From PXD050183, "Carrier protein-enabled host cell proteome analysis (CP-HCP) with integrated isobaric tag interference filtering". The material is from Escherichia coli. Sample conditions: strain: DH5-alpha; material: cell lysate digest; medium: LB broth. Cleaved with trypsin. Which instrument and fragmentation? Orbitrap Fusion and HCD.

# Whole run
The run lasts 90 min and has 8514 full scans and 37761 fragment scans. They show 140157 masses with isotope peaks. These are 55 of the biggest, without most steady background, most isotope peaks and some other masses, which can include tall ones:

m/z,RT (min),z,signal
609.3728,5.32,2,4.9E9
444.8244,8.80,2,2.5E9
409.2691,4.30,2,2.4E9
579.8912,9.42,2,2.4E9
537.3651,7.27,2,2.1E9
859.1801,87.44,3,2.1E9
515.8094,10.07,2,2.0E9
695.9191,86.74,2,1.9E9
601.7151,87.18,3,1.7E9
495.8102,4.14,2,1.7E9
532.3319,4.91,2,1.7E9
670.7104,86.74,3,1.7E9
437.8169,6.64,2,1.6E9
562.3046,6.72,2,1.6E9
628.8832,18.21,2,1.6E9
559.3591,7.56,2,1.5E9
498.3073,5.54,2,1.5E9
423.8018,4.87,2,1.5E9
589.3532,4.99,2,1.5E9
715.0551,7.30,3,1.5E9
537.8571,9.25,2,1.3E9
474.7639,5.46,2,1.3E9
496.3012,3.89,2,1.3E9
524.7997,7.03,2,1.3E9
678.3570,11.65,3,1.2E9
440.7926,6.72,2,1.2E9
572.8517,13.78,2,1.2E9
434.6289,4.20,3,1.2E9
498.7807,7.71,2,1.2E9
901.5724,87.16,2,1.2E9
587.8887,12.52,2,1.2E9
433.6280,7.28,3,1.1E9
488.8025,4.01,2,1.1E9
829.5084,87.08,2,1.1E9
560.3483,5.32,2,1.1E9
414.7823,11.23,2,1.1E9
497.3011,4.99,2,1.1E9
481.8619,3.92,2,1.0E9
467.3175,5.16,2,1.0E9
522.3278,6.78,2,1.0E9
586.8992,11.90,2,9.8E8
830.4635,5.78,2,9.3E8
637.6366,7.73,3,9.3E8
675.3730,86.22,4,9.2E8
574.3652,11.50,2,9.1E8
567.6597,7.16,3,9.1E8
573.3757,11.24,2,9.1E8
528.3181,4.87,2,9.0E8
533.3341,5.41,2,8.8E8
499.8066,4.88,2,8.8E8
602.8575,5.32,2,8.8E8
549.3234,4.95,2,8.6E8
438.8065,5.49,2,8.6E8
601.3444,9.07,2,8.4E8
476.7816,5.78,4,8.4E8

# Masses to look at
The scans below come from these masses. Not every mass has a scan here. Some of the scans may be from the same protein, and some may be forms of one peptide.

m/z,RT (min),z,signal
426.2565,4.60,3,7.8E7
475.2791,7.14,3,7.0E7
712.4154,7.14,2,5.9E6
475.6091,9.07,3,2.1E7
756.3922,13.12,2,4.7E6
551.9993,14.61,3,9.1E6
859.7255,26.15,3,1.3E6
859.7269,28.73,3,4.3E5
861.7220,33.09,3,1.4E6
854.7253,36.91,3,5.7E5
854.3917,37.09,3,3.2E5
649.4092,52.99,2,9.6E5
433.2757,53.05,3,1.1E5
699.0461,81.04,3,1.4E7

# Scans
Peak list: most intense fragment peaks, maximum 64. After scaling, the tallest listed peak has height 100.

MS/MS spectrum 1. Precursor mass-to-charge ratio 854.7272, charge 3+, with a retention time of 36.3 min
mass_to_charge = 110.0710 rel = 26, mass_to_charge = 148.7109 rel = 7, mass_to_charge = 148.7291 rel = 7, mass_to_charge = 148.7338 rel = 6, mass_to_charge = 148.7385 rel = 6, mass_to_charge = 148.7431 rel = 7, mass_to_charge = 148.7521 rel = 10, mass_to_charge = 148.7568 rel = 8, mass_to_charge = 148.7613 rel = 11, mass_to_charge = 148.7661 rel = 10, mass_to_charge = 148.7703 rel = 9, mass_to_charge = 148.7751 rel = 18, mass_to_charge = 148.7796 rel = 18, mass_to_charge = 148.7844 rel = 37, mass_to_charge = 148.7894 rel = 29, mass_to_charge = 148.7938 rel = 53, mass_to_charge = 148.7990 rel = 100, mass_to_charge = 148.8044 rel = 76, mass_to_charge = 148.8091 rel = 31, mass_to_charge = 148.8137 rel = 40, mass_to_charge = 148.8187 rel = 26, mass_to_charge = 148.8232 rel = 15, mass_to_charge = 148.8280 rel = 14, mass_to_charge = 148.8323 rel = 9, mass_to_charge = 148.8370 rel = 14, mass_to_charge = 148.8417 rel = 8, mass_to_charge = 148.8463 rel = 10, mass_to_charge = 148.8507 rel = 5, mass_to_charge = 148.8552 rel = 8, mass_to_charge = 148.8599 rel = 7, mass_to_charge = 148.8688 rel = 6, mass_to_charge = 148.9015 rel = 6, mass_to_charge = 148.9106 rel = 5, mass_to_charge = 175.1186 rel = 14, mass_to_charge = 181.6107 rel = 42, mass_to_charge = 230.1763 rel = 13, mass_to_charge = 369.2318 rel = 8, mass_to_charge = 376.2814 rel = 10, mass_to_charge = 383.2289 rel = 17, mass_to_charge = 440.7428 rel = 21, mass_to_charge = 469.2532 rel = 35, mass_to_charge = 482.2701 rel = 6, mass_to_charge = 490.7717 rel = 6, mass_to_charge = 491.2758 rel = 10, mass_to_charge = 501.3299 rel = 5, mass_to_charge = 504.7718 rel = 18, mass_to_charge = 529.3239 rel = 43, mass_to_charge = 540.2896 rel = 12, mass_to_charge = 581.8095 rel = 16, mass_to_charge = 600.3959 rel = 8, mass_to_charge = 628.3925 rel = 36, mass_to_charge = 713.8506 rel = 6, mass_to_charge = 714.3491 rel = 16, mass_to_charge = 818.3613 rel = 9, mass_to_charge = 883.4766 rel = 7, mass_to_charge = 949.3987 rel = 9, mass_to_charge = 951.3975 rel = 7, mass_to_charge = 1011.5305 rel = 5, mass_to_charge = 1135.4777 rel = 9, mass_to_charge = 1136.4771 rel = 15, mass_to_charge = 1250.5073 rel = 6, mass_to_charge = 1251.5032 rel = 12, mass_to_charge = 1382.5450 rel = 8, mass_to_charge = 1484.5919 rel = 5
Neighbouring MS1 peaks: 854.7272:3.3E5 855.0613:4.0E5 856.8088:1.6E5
Likeliest peptide: [TMT6plex]-IGEVHDGAATMDWMEQEQ[Deamidated]ER
Posterior probability: 0.35
Other candidates: [TMT6plex]-IGEVHDGAATMDWMEQ[Deamidated]EQER [0.30]
Same sequence; the site is what is uncertain.
Source protein: Elongation factor G (fusA, P0A6N0), if the peptide is right
Peak assignments (best match): 110.0710 is imm(H); 175.1186 is y1; 383.2289 is b5++; 440.7428 is b6++; 469.2532 is b7++; 501.3299 is a3; 504.7718 is b8++; 529.3239 is b3; 540.2896 is b9++; 581.8095 is b10-H2O++; 600.3959 is a4; 628.3925 is b4; 713.8506 is b12++; 1136.4771 is y8; 1251.5032 is y9; 1382.5450 is y10

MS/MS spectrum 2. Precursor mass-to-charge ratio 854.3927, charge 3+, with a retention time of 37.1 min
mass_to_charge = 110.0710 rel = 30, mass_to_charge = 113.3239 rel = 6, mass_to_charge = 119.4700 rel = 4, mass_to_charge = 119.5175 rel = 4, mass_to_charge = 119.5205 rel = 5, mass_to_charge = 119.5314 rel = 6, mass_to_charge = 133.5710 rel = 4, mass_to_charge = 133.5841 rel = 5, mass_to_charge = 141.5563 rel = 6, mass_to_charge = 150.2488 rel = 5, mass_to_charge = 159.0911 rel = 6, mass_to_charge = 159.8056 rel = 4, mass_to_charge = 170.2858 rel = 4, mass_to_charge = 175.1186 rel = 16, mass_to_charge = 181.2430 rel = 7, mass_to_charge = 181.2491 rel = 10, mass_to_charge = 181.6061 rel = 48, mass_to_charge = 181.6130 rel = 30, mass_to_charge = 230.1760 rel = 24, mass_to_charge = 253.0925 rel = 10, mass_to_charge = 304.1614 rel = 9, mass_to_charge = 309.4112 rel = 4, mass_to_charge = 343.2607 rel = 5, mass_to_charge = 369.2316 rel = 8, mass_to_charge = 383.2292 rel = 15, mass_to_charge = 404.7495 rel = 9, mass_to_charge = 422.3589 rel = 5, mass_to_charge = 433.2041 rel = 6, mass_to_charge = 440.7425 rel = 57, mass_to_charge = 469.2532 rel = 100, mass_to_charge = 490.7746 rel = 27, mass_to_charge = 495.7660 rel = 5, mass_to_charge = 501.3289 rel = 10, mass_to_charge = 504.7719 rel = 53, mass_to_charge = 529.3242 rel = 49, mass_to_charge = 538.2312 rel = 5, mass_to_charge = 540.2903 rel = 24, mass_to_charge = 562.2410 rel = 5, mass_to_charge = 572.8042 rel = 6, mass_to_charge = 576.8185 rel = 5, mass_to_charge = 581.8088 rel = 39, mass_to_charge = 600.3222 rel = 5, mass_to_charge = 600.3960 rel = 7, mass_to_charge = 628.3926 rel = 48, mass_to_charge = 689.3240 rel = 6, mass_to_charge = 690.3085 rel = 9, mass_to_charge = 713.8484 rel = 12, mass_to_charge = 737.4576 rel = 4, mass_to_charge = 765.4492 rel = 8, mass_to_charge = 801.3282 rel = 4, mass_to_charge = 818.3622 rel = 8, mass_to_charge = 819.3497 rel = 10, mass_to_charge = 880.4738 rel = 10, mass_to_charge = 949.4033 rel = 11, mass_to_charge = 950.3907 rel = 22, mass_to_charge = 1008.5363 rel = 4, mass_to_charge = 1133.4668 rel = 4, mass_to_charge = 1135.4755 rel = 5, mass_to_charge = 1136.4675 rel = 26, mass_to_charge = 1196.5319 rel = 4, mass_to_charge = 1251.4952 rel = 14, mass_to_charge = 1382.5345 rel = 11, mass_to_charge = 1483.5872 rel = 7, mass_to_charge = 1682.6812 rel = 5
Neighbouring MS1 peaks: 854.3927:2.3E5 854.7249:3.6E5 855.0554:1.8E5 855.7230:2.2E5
Likeliest peptide: [TMT6plex]-IGEVHDGAATMDWMEQEQER
Posterior probability: 0.99
Other candidates: none
Source protein: Elongation factor G (fusA, P0A6N0)
Peak assignments: 110.0710 is imm(H); 159.0911 is imm(W); 175.1186 is y1; 253.0925 is int HD; 304.1614 is y2; 343.2607 is b1; 383.2292 is b5++; 440.7425 is b6++; 469.2532 is b7++; 495.7660 is b8-H2O++; 501.3289 is a3; 504.7719 is b8++; 529.3242 is b3; 540.2903 is b9++; 581.8088 is b10-H2O++; 600.3960 is a4; 628.3926 is b4; 689.3240 is y5; 713.8484 is b12++; 737.4576 is a5; 765.4492 is b5; 801.3282 is y6-NH3; 818.3622 is y6; 880.4738 is b6; 949.4033 is y7; 1008.5363 is b8; 1135.4755 is y8

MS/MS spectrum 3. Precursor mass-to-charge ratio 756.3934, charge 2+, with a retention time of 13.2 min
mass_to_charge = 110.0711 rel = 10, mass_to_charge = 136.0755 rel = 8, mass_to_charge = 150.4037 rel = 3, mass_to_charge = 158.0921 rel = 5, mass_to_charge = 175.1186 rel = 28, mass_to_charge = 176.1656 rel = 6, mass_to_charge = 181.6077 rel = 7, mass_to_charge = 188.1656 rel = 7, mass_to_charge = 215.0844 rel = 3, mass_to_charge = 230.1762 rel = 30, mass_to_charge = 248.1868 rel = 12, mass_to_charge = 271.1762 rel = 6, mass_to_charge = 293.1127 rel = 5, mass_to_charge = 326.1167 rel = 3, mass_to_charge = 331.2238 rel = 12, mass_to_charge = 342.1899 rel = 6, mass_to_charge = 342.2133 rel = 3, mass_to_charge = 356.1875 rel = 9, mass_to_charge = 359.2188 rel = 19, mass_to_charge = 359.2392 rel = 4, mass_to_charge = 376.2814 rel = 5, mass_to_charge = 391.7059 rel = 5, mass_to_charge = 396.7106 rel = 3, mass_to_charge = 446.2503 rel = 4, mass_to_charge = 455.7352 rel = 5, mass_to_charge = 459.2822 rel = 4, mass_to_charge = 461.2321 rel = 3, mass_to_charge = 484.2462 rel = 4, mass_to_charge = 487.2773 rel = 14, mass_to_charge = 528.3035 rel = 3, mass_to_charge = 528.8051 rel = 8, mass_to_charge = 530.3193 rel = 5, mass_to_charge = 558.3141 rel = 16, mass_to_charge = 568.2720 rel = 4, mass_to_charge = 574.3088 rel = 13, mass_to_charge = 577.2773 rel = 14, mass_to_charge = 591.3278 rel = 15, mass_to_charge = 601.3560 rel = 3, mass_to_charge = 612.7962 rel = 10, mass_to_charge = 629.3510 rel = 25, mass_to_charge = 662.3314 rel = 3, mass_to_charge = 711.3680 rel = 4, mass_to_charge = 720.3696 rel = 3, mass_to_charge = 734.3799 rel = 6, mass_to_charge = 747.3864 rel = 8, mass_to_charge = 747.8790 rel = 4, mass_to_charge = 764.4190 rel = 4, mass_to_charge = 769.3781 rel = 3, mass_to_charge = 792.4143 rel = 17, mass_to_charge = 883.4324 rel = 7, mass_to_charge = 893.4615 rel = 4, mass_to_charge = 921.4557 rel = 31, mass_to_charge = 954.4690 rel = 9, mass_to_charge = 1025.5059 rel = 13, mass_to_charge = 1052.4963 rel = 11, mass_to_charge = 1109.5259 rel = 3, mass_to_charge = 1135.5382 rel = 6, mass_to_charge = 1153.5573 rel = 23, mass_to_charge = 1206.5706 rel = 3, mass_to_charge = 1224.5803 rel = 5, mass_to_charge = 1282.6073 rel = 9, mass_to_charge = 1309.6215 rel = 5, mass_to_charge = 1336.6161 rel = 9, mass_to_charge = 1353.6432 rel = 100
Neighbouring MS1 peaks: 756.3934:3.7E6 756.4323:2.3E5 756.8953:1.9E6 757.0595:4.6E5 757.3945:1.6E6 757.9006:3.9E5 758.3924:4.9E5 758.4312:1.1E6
Likeliest peptide: [TMT6plex]-EQAAYEMTALR
Posterior probability: 0.99
Other candidates: none
Source protein: Probable protein adenylyltransferase Fic (fic, P20605)
Peak assignments: 136.0755 is imm(Y); 158.0921 is y1-NH3; 175.1186 is y1; 271.1762 is y2-NH3; 293.1127 is int YE; 331.2238 is a1; 342.2133 is y3-NH3; 359.2188 is b1; 359.2392 is y3; 459.2822 is a2; 487.2773 is b2; 530.3193 is a3; 558.3141 is b3; 568.2720 is y10-H2O++; 574.3088 is y5-NH3; 577.2773 is y10++; 591.3278 is y5; 601.3560 is a4; 629.3510 is b4; 720.3696 is y6; 747.3864 is precursor-H2O++; 747.8790 is precursor-NH3++; 764.4190 is a5; 792.4143 is b5; 883.4324 is y7; 893.4615 is a6; 921.4557 is b6; 954.4690 is y8; 1025.5059 is y9; 1052.4963 is b7; 1135.5382 is b8-H2O; 1153.5573 is b8; 1206.5706 is b9-H2O; 1224.5803 is b9

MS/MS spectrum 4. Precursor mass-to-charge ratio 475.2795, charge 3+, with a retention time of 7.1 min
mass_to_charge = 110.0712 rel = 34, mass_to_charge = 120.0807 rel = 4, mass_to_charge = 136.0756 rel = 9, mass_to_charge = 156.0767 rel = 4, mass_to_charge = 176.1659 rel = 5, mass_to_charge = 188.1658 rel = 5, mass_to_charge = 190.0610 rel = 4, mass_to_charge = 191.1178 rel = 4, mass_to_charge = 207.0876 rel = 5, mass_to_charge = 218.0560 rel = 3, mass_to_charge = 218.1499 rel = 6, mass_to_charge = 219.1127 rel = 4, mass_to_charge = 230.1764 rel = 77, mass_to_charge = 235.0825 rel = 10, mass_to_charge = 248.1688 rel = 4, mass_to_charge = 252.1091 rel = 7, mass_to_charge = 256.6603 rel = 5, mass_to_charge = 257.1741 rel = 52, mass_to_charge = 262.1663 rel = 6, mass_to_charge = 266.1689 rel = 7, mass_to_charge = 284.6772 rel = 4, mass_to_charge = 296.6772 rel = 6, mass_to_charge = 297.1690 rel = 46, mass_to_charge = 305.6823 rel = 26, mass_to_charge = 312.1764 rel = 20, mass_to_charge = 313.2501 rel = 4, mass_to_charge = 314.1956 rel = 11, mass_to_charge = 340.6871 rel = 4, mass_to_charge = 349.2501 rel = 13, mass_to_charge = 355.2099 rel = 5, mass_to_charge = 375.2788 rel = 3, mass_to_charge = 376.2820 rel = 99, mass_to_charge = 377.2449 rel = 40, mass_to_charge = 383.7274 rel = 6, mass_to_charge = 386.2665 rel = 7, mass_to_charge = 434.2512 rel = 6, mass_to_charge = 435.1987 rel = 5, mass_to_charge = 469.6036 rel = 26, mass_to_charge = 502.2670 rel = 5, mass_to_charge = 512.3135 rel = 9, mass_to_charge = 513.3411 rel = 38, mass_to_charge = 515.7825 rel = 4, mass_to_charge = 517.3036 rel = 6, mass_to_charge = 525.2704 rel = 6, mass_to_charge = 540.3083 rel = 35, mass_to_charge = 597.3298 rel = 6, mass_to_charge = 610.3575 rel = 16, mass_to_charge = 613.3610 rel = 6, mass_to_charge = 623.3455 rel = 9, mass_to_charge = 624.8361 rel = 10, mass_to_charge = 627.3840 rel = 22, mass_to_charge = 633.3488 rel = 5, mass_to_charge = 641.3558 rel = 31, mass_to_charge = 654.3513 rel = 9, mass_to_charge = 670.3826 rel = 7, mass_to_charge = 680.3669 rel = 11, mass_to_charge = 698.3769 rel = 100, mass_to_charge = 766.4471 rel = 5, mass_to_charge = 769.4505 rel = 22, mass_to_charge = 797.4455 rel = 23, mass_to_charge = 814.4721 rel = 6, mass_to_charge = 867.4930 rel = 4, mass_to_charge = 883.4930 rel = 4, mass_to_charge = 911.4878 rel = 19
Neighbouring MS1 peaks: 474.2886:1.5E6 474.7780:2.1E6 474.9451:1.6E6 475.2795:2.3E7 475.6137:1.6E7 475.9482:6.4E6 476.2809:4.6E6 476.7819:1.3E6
Likeliest peptide: [TMT6plex]-FYTGVNHK[TMT6plex]
Posterior probability: 0.99
Other candidates: none
Source protein: Elongation factor G (fusA, P0A6N0)
Peak assignments: 110.0712 is imm(H); 120.0807 is imm(F); 136.0756 is imm(Y); 257.1741 is y2++; 305.6823 is y3-NH3++; 314.1956 is y3++; 349.2501 is a1; 376.2820 is y1; 377.2449 is b1; 383.7274 is y5-NH3++; 434.2512 is y6-NH3++; 469.6036 is precursor-NH3+++; 512.3135 is a2; 513.3411 is y2; 515.7825 is y7-NH3++; 540.3083 is b2; 610.3575 is y3-NH3; 613.3610 is a3; 623.3455 is b3-H2O; 627.3840 is y3; 641.3558 is b3; 670.3826 is a4; 680.3669 is b4-H2O; 698.3769 is b4; 766.4471 is y5-NH3; 769.4505 is a5; 797.4455 is b5; 867.4930 is y6-NH3; 883.4930 is a6; 911.4878 is b6

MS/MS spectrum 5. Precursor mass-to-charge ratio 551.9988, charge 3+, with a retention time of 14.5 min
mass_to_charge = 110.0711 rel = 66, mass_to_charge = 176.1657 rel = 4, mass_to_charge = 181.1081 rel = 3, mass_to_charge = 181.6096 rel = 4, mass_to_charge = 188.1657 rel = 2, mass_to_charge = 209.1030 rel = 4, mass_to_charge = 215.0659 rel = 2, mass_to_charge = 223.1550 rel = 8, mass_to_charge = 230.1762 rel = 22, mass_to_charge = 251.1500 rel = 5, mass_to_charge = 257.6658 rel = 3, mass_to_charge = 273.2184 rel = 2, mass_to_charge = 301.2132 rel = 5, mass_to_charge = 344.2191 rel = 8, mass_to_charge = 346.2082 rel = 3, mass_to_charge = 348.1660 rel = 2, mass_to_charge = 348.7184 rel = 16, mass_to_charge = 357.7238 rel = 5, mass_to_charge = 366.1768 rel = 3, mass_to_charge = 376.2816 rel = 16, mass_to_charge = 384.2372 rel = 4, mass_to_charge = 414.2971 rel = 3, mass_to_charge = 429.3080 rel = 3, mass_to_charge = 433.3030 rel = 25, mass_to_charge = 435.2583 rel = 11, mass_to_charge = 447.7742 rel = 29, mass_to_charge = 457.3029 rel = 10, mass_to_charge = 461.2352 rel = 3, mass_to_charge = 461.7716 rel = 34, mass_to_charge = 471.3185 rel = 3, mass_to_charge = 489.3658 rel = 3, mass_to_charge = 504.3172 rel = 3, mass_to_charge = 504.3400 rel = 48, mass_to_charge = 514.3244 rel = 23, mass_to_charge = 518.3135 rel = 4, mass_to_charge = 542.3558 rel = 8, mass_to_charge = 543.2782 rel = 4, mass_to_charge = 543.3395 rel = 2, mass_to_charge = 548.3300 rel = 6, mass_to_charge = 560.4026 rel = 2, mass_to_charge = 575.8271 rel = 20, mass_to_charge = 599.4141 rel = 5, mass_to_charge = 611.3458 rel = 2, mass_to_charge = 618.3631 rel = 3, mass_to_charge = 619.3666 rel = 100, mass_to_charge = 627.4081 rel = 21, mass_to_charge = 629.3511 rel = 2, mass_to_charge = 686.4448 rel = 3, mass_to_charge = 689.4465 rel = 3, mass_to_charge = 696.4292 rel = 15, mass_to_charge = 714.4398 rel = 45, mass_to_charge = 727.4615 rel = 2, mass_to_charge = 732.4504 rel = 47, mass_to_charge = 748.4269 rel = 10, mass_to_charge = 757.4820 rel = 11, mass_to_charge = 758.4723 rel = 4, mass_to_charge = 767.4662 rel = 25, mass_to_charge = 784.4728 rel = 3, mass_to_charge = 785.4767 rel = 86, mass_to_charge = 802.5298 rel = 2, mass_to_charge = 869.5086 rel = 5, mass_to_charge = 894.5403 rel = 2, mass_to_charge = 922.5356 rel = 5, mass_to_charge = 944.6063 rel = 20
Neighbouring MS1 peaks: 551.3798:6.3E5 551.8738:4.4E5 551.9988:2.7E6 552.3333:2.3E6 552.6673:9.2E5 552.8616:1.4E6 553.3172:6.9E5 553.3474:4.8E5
Likeliest peptide: [TMT6plex]-NIGISAHIDAGK[TMT6plex]
Posterior probability: 0.99
Other candidates: none
Source protein: Elongation factor G (fusA, P0A6N0)
Peak assignments: 110.0711 is imm(H); 181.1081 is int AH-CO; 209.1030 is int AH; 223.1550 is int HI-CO; 251.1500 is int HI; 344.2191 is b1; 357.7238 is y5-H2O++; 366.1768 is int HID; 376.2816 is y1; 429.3080 is a2; 433.3030 is y2; 435.2583 is y6++; 457.3029 is b2; 461.7716 is b7++; 504.3400 is y3; 514.3244 is b3; 518.3135 is b8++; 575.8271 is b9++; 599.4141 is a4; 611.3458 is b10++; 619.3666 is y4; 627.4081 is b4; 686.4448 is a5; 696.4292 is b5-H2O; 714.4398 is b5; 732.4504 is y5; 757.4820 is a6; 767.4662 is b6-H2O; 785.4767 is b6; 869.5086 is y6; 894.5403 is a7; 922.5356 is b7

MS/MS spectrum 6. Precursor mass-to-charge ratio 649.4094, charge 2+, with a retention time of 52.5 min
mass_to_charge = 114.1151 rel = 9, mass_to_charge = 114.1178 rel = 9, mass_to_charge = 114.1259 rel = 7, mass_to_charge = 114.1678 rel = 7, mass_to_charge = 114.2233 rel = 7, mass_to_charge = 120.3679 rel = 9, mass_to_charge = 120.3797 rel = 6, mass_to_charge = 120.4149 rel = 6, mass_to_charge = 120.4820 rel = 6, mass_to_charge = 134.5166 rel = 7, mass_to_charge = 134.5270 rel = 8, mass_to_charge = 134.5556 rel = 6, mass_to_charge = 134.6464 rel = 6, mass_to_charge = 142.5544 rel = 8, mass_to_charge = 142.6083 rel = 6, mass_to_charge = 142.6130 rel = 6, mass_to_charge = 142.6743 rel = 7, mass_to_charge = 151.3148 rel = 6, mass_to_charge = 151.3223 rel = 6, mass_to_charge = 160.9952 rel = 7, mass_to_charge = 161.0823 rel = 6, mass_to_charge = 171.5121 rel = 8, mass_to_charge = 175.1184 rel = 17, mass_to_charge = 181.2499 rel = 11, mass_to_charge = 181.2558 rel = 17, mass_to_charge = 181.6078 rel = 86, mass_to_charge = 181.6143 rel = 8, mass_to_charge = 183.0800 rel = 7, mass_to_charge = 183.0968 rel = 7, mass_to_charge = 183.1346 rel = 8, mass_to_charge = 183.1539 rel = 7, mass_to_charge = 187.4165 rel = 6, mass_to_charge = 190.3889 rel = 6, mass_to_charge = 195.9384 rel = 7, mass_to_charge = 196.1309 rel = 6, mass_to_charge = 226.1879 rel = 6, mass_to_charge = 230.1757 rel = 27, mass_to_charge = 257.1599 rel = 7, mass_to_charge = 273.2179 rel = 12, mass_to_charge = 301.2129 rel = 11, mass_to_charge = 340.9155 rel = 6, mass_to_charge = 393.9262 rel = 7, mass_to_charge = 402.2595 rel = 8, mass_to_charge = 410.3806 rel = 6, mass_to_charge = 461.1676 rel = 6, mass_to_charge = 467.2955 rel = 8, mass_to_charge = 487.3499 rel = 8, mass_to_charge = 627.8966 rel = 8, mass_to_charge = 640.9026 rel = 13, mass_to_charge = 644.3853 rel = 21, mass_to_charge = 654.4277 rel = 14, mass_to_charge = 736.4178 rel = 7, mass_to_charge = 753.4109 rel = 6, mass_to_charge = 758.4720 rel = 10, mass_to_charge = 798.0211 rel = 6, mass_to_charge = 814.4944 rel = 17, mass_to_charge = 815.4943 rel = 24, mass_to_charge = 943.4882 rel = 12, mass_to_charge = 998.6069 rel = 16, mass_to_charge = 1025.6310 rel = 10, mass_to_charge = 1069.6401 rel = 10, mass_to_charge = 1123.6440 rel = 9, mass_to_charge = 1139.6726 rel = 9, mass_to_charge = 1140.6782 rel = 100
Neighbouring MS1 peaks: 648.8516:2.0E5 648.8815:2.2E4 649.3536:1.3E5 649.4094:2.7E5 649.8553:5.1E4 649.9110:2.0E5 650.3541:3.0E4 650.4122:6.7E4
Likeliest peptide: [TMT6plex]-ATIELGPLVR
Posterior probability: 0.99
Other candidates: none
Source protein: Probable protein adenylyltransferase Fic (fic, P20605)
Peak assignments: 175.1184 is y1; 257.1599 is y2-NH3; 273.2179 is a1; 301.2129 is b1; 402.2595 is b2; 467.2955 is y4-NH3; 487.3499 is a3; 640.9026 is precursor-NH3++; 644.3853 is b4; 654.4277 is y6; 814.4944 is b6

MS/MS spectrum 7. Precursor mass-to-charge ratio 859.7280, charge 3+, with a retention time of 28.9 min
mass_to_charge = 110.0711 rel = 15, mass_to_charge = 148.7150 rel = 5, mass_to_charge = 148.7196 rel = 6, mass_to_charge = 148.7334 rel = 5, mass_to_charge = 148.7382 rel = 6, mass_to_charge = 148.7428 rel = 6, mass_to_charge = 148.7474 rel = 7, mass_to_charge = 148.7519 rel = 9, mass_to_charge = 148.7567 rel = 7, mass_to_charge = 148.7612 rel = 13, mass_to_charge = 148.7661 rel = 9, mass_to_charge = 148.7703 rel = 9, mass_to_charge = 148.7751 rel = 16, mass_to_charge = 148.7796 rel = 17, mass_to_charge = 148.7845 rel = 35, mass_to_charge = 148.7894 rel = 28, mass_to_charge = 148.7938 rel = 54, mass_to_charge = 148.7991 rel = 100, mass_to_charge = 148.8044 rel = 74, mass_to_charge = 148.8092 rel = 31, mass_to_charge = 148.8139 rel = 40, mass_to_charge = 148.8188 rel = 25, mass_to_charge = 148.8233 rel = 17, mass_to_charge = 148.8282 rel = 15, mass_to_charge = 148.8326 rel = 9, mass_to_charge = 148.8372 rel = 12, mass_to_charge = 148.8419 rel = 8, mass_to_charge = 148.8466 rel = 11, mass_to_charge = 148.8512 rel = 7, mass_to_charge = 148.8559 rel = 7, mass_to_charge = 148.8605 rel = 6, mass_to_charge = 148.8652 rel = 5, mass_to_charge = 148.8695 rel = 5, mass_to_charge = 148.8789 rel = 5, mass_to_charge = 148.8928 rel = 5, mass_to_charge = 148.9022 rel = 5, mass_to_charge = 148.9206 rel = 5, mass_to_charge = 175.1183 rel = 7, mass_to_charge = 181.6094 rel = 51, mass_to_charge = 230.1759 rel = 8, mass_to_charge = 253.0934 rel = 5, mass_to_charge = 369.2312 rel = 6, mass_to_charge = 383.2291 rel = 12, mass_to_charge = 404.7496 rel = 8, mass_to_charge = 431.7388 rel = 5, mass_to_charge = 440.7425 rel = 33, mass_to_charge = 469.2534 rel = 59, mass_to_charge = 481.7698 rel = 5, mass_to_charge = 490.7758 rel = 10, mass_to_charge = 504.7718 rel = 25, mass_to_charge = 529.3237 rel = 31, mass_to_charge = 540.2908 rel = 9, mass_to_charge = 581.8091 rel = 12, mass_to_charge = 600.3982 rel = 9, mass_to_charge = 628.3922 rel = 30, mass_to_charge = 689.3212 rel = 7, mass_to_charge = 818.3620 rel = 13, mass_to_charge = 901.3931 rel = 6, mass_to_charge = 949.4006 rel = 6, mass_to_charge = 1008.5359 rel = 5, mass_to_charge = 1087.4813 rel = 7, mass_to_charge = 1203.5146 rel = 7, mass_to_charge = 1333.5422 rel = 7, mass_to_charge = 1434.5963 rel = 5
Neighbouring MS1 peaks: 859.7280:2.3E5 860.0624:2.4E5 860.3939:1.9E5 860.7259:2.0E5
Against scan 2, this peptide measures about 16.01 Da heavier. The peaks in common include that scan's b7++, b8, b8++, b9++, y1, y5, y6 and y7.
Likeliest peptide: [TMT6plex]-IGEVHDGAATM[Oxidation]DWMEQEQER
Posterior probability: 0.85
Other candidates: [TMT6plex]-IGEVHDGAATMDWM[Oxidation]EQEQER [0.10]
Same sequence; the site is what is uncertain.
Source protein: Elongation factor G (fusA, P0A6N0)
Peak assignments (best match): 110.0711 is imm(H); 175.1183 is y1; 383.2291 is b5++; 431.7388 is b6-H2O++; 440.7425 is b6++; 469.2534 is b7++; 504.7718 is b8++; 529.3237 is b3; 540.2908 is b9++; 581.8091 is b10-H2O++; 600.3982 is a4; 628.3922 is b4; 689.3212 is y5; 818.3620 is y6; 949.4006 is y7; 1008.5359 is b8; 1434.5963 is y11-CH4SO

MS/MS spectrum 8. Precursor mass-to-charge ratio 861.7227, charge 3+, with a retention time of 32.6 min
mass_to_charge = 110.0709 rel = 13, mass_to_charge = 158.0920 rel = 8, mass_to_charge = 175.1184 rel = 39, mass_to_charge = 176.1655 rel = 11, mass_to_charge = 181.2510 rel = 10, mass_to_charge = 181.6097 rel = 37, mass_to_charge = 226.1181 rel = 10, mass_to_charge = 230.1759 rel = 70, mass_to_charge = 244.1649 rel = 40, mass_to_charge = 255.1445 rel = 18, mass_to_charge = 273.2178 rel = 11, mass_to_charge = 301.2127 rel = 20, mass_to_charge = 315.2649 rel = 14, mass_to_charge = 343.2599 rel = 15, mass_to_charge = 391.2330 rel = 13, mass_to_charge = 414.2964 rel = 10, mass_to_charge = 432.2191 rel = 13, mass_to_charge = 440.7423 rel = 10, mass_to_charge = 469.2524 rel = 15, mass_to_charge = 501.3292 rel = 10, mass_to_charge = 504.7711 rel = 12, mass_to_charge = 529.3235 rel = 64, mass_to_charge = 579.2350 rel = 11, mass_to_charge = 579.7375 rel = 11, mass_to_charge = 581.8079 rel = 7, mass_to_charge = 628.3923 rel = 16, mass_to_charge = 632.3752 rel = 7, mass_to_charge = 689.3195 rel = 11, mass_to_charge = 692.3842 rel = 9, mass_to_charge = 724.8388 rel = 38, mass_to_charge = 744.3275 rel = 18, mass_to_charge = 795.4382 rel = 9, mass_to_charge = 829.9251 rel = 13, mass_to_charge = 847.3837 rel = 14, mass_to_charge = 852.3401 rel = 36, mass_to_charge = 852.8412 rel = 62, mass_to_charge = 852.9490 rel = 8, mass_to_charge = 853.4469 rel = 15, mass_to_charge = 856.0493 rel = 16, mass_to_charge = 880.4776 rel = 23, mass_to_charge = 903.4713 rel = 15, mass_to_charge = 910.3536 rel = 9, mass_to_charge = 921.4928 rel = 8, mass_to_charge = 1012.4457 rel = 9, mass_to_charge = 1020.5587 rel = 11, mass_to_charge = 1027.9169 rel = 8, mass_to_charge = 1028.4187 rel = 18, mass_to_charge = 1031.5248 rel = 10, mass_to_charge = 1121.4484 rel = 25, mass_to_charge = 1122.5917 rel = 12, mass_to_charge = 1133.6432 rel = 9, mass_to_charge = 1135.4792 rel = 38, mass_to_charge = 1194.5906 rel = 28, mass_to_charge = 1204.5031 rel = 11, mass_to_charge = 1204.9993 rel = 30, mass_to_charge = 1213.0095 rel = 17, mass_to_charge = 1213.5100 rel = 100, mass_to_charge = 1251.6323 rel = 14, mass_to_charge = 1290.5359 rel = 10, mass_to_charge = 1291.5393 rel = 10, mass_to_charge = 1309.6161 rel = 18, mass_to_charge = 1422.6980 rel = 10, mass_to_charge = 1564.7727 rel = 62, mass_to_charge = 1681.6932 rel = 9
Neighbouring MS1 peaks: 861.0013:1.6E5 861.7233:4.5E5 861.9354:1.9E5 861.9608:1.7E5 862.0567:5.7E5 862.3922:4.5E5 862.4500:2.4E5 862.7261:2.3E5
Against scan 2, the neutral mass is about 21.99 Da heavier. Shared peaks include that scan's b4, b6, b6++, b7++, b8++, y1, y5 and y8. Shifted by that mass, divided by the ion's charge: scan 2's b12++ to 724.8388.
Likeliest peptide: [TMT6plex]-IGEVHDGAATMDWMEQEQER and a sodium ion in place of a proton (+21.982 Da), position not fixed by the fragments
Posterior probability: 0.90
Other candidates: none
Source protein: Elongation factor G (fusA, P0A6N0)
Peak assignments: 110.0709 is imm(H); 158.0920 is y1-NH3; 175.1184 is y1; 315.2649 is a1; 343.2599 is b1; 432.2191 is y3; 440.7423 is b6++; 469.2524 is b7++; 501.3292 is a3; 504.7711 is b8++; 529.3235 is b3; 581.8079 is b10-H2O++; 628.3923 is b4; 689.3195 is y5; 724.8388 is b12++; 852.3401 is y14++; 852.8412 is y14++ M+1; 856.0493 is precursor-NH3+++; 880.4776 is b6; 1027.9169 is y17++; 1028.4187 is y17++ M+1; 1135.4792 is y8; 1204.9993 is b19++

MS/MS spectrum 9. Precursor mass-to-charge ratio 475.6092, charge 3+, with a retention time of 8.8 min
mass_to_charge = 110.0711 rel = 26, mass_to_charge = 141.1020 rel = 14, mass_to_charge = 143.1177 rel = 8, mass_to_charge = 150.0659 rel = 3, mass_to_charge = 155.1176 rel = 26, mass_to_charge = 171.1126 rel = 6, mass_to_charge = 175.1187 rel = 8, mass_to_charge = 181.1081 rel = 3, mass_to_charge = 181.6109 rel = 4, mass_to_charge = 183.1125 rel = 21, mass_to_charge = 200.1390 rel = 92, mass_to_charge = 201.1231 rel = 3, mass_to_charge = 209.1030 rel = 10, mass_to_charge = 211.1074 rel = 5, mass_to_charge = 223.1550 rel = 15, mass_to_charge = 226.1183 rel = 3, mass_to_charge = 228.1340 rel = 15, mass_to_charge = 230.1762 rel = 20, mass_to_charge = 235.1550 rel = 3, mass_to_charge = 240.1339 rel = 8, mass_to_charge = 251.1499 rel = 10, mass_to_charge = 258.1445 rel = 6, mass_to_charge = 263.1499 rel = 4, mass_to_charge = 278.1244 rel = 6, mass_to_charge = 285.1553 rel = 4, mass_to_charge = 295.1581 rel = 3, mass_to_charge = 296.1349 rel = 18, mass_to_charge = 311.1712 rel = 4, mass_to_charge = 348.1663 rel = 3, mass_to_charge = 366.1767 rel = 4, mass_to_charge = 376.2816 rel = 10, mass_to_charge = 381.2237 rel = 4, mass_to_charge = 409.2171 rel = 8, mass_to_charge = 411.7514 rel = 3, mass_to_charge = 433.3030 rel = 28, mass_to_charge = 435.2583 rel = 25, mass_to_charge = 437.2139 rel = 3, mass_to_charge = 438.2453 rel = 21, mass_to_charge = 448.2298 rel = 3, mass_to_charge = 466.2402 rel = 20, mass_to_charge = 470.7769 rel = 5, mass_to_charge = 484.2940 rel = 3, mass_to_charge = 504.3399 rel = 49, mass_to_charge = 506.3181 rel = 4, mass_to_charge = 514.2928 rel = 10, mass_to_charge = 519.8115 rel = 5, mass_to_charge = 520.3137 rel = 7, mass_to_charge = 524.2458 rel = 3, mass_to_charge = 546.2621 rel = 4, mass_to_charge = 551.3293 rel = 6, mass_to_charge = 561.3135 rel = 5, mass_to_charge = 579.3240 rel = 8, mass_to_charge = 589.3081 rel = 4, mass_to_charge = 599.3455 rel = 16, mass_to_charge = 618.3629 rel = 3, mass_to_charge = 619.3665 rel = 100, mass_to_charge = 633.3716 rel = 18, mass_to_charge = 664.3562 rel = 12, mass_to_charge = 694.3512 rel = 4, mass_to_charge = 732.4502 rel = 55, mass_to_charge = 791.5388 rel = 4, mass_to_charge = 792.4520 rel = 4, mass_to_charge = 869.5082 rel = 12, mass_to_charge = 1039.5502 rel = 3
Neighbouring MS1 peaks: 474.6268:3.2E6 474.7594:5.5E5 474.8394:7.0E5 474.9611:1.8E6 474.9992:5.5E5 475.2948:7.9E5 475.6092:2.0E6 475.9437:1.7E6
Compared with scan 5, this peptide measures about 229.17 Da lighter. Recurring here: scan 5's y1, y2, y3, y4, y5, y6 and y6++. Moved by the same mass: that scan's b2 to 228.1340, b3 to 285.1553.
Likeliest peptide: NIGISAHIDAGK[TMT6plex]
Posterior probability: 0.99
Other candidates: none
Source protein: Elongation factor G (fusA, P0A6N0)
Peak assignments: 110.0711 is imm(H); 143.1177 is int IG-CO; 171.1126 is int IG; 181.1081 is int AH-CO; 183.1125 is int IS-H2O; 200.1390 is a2; 201.1231 is int IS; 209.1030 is int AH; 211.1074 is b2-NH3; 223.1550 is int HI-CO; 228.1340 is b2; 240.1339 is int GIS-H2O; 251.1499 is int HI; 258.1445 is int GIS; 278.1244 is int SAH-H2O; 285.1553 is b3; 296.1349 is int SAH; 366.1767 is int HID; 376.2816 is y1; 433.3030 is y2; 435.2583 is y6++; 437.2139 is int AHID; 470.7769 is y7++; 504.3399 is y3; 514.2928 is y8++; 599.3455 is y10++; 619.3665 is y4; 732.4502 is y5; 869.5082 is y6

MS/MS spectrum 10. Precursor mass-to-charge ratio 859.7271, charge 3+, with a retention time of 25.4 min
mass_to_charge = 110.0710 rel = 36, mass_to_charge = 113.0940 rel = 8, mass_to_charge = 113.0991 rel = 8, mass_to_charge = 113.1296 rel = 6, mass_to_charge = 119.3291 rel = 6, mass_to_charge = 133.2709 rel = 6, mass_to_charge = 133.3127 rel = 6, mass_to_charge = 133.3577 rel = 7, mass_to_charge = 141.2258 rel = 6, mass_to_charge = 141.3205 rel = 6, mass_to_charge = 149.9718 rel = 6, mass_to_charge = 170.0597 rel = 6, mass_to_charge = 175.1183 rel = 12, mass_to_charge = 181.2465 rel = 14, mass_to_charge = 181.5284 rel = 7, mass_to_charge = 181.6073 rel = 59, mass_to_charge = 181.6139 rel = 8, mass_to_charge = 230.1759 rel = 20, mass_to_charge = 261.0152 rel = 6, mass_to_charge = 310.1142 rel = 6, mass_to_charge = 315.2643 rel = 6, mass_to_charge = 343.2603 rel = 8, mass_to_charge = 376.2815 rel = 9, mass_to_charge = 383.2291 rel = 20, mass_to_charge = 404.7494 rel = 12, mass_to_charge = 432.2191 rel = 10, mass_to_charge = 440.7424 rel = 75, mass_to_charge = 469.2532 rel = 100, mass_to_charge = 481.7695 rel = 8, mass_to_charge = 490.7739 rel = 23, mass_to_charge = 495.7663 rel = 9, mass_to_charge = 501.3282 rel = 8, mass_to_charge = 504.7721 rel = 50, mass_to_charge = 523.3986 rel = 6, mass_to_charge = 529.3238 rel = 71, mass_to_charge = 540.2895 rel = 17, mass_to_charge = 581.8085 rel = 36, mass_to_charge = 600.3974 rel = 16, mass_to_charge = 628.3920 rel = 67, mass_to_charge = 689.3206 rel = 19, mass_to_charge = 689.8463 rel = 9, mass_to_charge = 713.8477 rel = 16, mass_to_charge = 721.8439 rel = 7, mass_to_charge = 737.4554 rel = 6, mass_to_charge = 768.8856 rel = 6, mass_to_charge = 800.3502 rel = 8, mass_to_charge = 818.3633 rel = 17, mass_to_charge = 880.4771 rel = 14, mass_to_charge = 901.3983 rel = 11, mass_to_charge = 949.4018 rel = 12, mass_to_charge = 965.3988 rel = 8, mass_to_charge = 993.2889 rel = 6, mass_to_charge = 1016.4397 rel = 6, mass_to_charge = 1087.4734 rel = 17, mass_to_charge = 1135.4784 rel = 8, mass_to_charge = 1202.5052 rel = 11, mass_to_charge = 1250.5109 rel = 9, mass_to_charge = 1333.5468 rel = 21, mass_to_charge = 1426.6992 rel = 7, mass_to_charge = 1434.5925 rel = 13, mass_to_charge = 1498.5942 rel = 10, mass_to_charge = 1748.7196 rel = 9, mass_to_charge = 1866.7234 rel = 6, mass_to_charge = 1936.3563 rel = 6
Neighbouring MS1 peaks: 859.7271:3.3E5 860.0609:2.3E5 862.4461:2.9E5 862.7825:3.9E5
Same precursor as scan 7, but 4 min earlier. Recurring here: that scan's b6++, b7++, b8++, b9++, y1, y5, y6 and y7.
Likeliest peptide: [TMT6plex]-IGEVHDGAATM[Oxidation]DWMEQEQER
Posterior probability: 0.95
Other candidates: none
Source protein: Elongation factor G (fusA, P0A6N0)
Peak assignments: 110.0710 is imm(H); 175.1183 is y1; 310.1142 is int HDG; 315.2643 is a1; 343.2603 is b1; 383.2291 is b5++; 432.2191 is y3; 440.7424 is b6++; 469.2532 is b7++; 495.7663 is b8-H2O++; 501.3282 is a3; 504.7721 is b8++; 529.3238 is b3; 540.2895 is b9++; 581.8085 is b10-H2O++; 600.3974 is a4; 628.3920 is b4; 689.3206 is y5; 721.8439 is b12++; 800.3502 is y6-H2O; 818.3633 is y6; 880.4771 is b6; 949.4018 is y7; 1135.4784 is y8; 1250.5109 is y9; 1333.5468 is y10-CH4SO; 1434.5925 is y11-CH4SO; 1498.5942 is y11; 1748.7196 is y15-CH4SO

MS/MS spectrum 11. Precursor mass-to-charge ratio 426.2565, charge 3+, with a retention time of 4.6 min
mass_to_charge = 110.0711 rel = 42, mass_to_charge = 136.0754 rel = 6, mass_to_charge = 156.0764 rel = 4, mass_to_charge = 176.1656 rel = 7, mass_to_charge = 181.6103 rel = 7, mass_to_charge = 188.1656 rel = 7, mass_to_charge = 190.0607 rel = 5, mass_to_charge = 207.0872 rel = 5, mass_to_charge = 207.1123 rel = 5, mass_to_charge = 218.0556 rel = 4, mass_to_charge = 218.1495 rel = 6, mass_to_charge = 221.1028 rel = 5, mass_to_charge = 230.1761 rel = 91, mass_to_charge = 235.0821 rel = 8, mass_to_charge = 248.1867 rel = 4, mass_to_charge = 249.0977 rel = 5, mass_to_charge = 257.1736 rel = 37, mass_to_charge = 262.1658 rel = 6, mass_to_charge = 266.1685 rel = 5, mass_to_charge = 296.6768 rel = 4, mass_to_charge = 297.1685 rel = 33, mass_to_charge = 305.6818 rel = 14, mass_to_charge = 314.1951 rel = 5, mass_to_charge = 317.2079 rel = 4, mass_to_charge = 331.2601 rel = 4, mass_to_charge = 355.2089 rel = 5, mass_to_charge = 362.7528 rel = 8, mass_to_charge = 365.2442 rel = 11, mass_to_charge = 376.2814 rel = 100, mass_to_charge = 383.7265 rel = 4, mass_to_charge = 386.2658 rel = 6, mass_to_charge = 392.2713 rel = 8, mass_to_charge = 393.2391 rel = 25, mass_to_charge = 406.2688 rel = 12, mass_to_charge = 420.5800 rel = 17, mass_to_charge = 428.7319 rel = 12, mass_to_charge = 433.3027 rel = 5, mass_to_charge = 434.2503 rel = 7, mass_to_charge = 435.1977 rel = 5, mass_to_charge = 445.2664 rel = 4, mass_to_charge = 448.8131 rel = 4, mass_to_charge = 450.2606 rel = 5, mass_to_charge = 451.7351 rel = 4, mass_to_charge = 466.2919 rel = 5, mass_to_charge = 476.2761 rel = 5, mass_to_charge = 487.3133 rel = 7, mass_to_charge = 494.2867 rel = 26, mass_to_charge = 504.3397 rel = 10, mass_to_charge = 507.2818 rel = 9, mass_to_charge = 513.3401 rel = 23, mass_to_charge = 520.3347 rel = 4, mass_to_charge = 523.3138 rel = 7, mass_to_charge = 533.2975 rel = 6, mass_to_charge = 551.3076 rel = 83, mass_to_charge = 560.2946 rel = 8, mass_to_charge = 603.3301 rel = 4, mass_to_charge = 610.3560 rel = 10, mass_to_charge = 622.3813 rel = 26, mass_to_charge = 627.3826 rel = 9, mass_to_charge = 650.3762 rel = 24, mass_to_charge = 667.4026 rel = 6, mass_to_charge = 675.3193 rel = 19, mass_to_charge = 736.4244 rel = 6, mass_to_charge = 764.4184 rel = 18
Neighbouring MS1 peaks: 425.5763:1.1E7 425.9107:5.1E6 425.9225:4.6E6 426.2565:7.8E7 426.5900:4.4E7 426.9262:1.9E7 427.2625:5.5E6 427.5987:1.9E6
Against scan 4, the neutral mass is about 147.07 Da lighter. The peaks in common include that scan's y1, y2, y2++, y3 and y3++. Shifted by that mass: scan 4's b2 to 393.2391 (b1 here), b3 to 494.2867 (b2 here), b4 to 551.3076 (b3 here), b5 to 650.3762 (b4 here), b6 to 764.4184 (b5 here).
Likeliest peptide: [TMT6plex]-YTGVNHK[TMT6plex]
Posterior probability: 0.99
Other candidates: none
Source protein: Elongation factor G (fusA, P0A6N0)
Peak assignments: 110.0711 is imm(H); 136.0754 is imm(Y); 257.1736 is y2++; 305.6818 is y3-NH3++; 314.1951 is y3++; 365.2442 is a1; 376.2814 is y1; 383.7265 is y5-NH3++; 393.2391 is b1; 420.5800 is precursor-NH3+++; 434.2503 is y6-NH3++; 466.2919 is a2; 476.2761 is b2-H2O; 494.2867 is b2; 513.3401 is y2; 523.3138 is a3; 533.2975 is b3-H2O; 551.3076 is b3; 610.3560 is y3-NH3; 622.3813 is a4; 627.3826 is y3; 650.3762 is b4; 736.4244 is a5; 764.4184 is b5

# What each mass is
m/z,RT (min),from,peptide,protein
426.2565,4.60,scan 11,[TMT6plex]-YTGVNHK[TMT6plex],fusA
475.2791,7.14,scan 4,[TMT6plex]-FYTGVNHK[TMT6plex],fusA
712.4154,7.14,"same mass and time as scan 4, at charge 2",[TMT6plex]-FYTGVNHK[TMT6plex],fusA
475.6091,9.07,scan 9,NIGISAHIDAGK[TMT6plex],fusA
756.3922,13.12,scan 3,[TMT6plex]-EQAAYEMTALR,fic
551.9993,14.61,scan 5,[TMT6plex]-NIGISAHIDAGK[TMT6plex],fusA
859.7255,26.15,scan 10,[TMT6plex]-IGEVHDGAATM[Oxidation]DWMEQEQER,fusA
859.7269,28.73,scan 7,[TMT6plex]-IGEVHDGAATM[Oxidation]DWMEQEQER (site uncertain),fusA
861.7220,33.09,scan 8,[TMT6plex]-IGEVHDGAATMDWMEQEQER with a sodium ion in place of a proton (+21.982 Da) (unlocalised),fusA
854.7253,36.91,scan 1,[TMT6plex]-IGEVHDGAATMDWMEQEQ[Deamidated]ER (only a guess),"fusA, if the peptide is right"
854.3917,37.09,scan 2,[TMT6plex]-IGEVHDGAATMDWMEQEQER,fusA
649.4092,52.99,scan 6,[TMT6plex]-ATIELGPLVR,fic
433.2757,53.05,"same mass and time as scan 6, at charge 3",[TMT6plex]-ATIELGPLVR,fic
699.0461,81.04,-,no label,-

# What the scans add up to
- Scans 2, 4, 5, 7, 8, 9, 10 and 11: 4 peptides of Elongation factor G (fusA, P0A6N0). These scans cover residues 12-23 and 32-59 of its 704 residues. Scan 1 may belong here too.
- Scans 3 and 6: 2 peptides of Probable protein adenylyltransferase Fic (fic, P20605). These scans cover residues 33-43 and 45-54 of its 200 residues.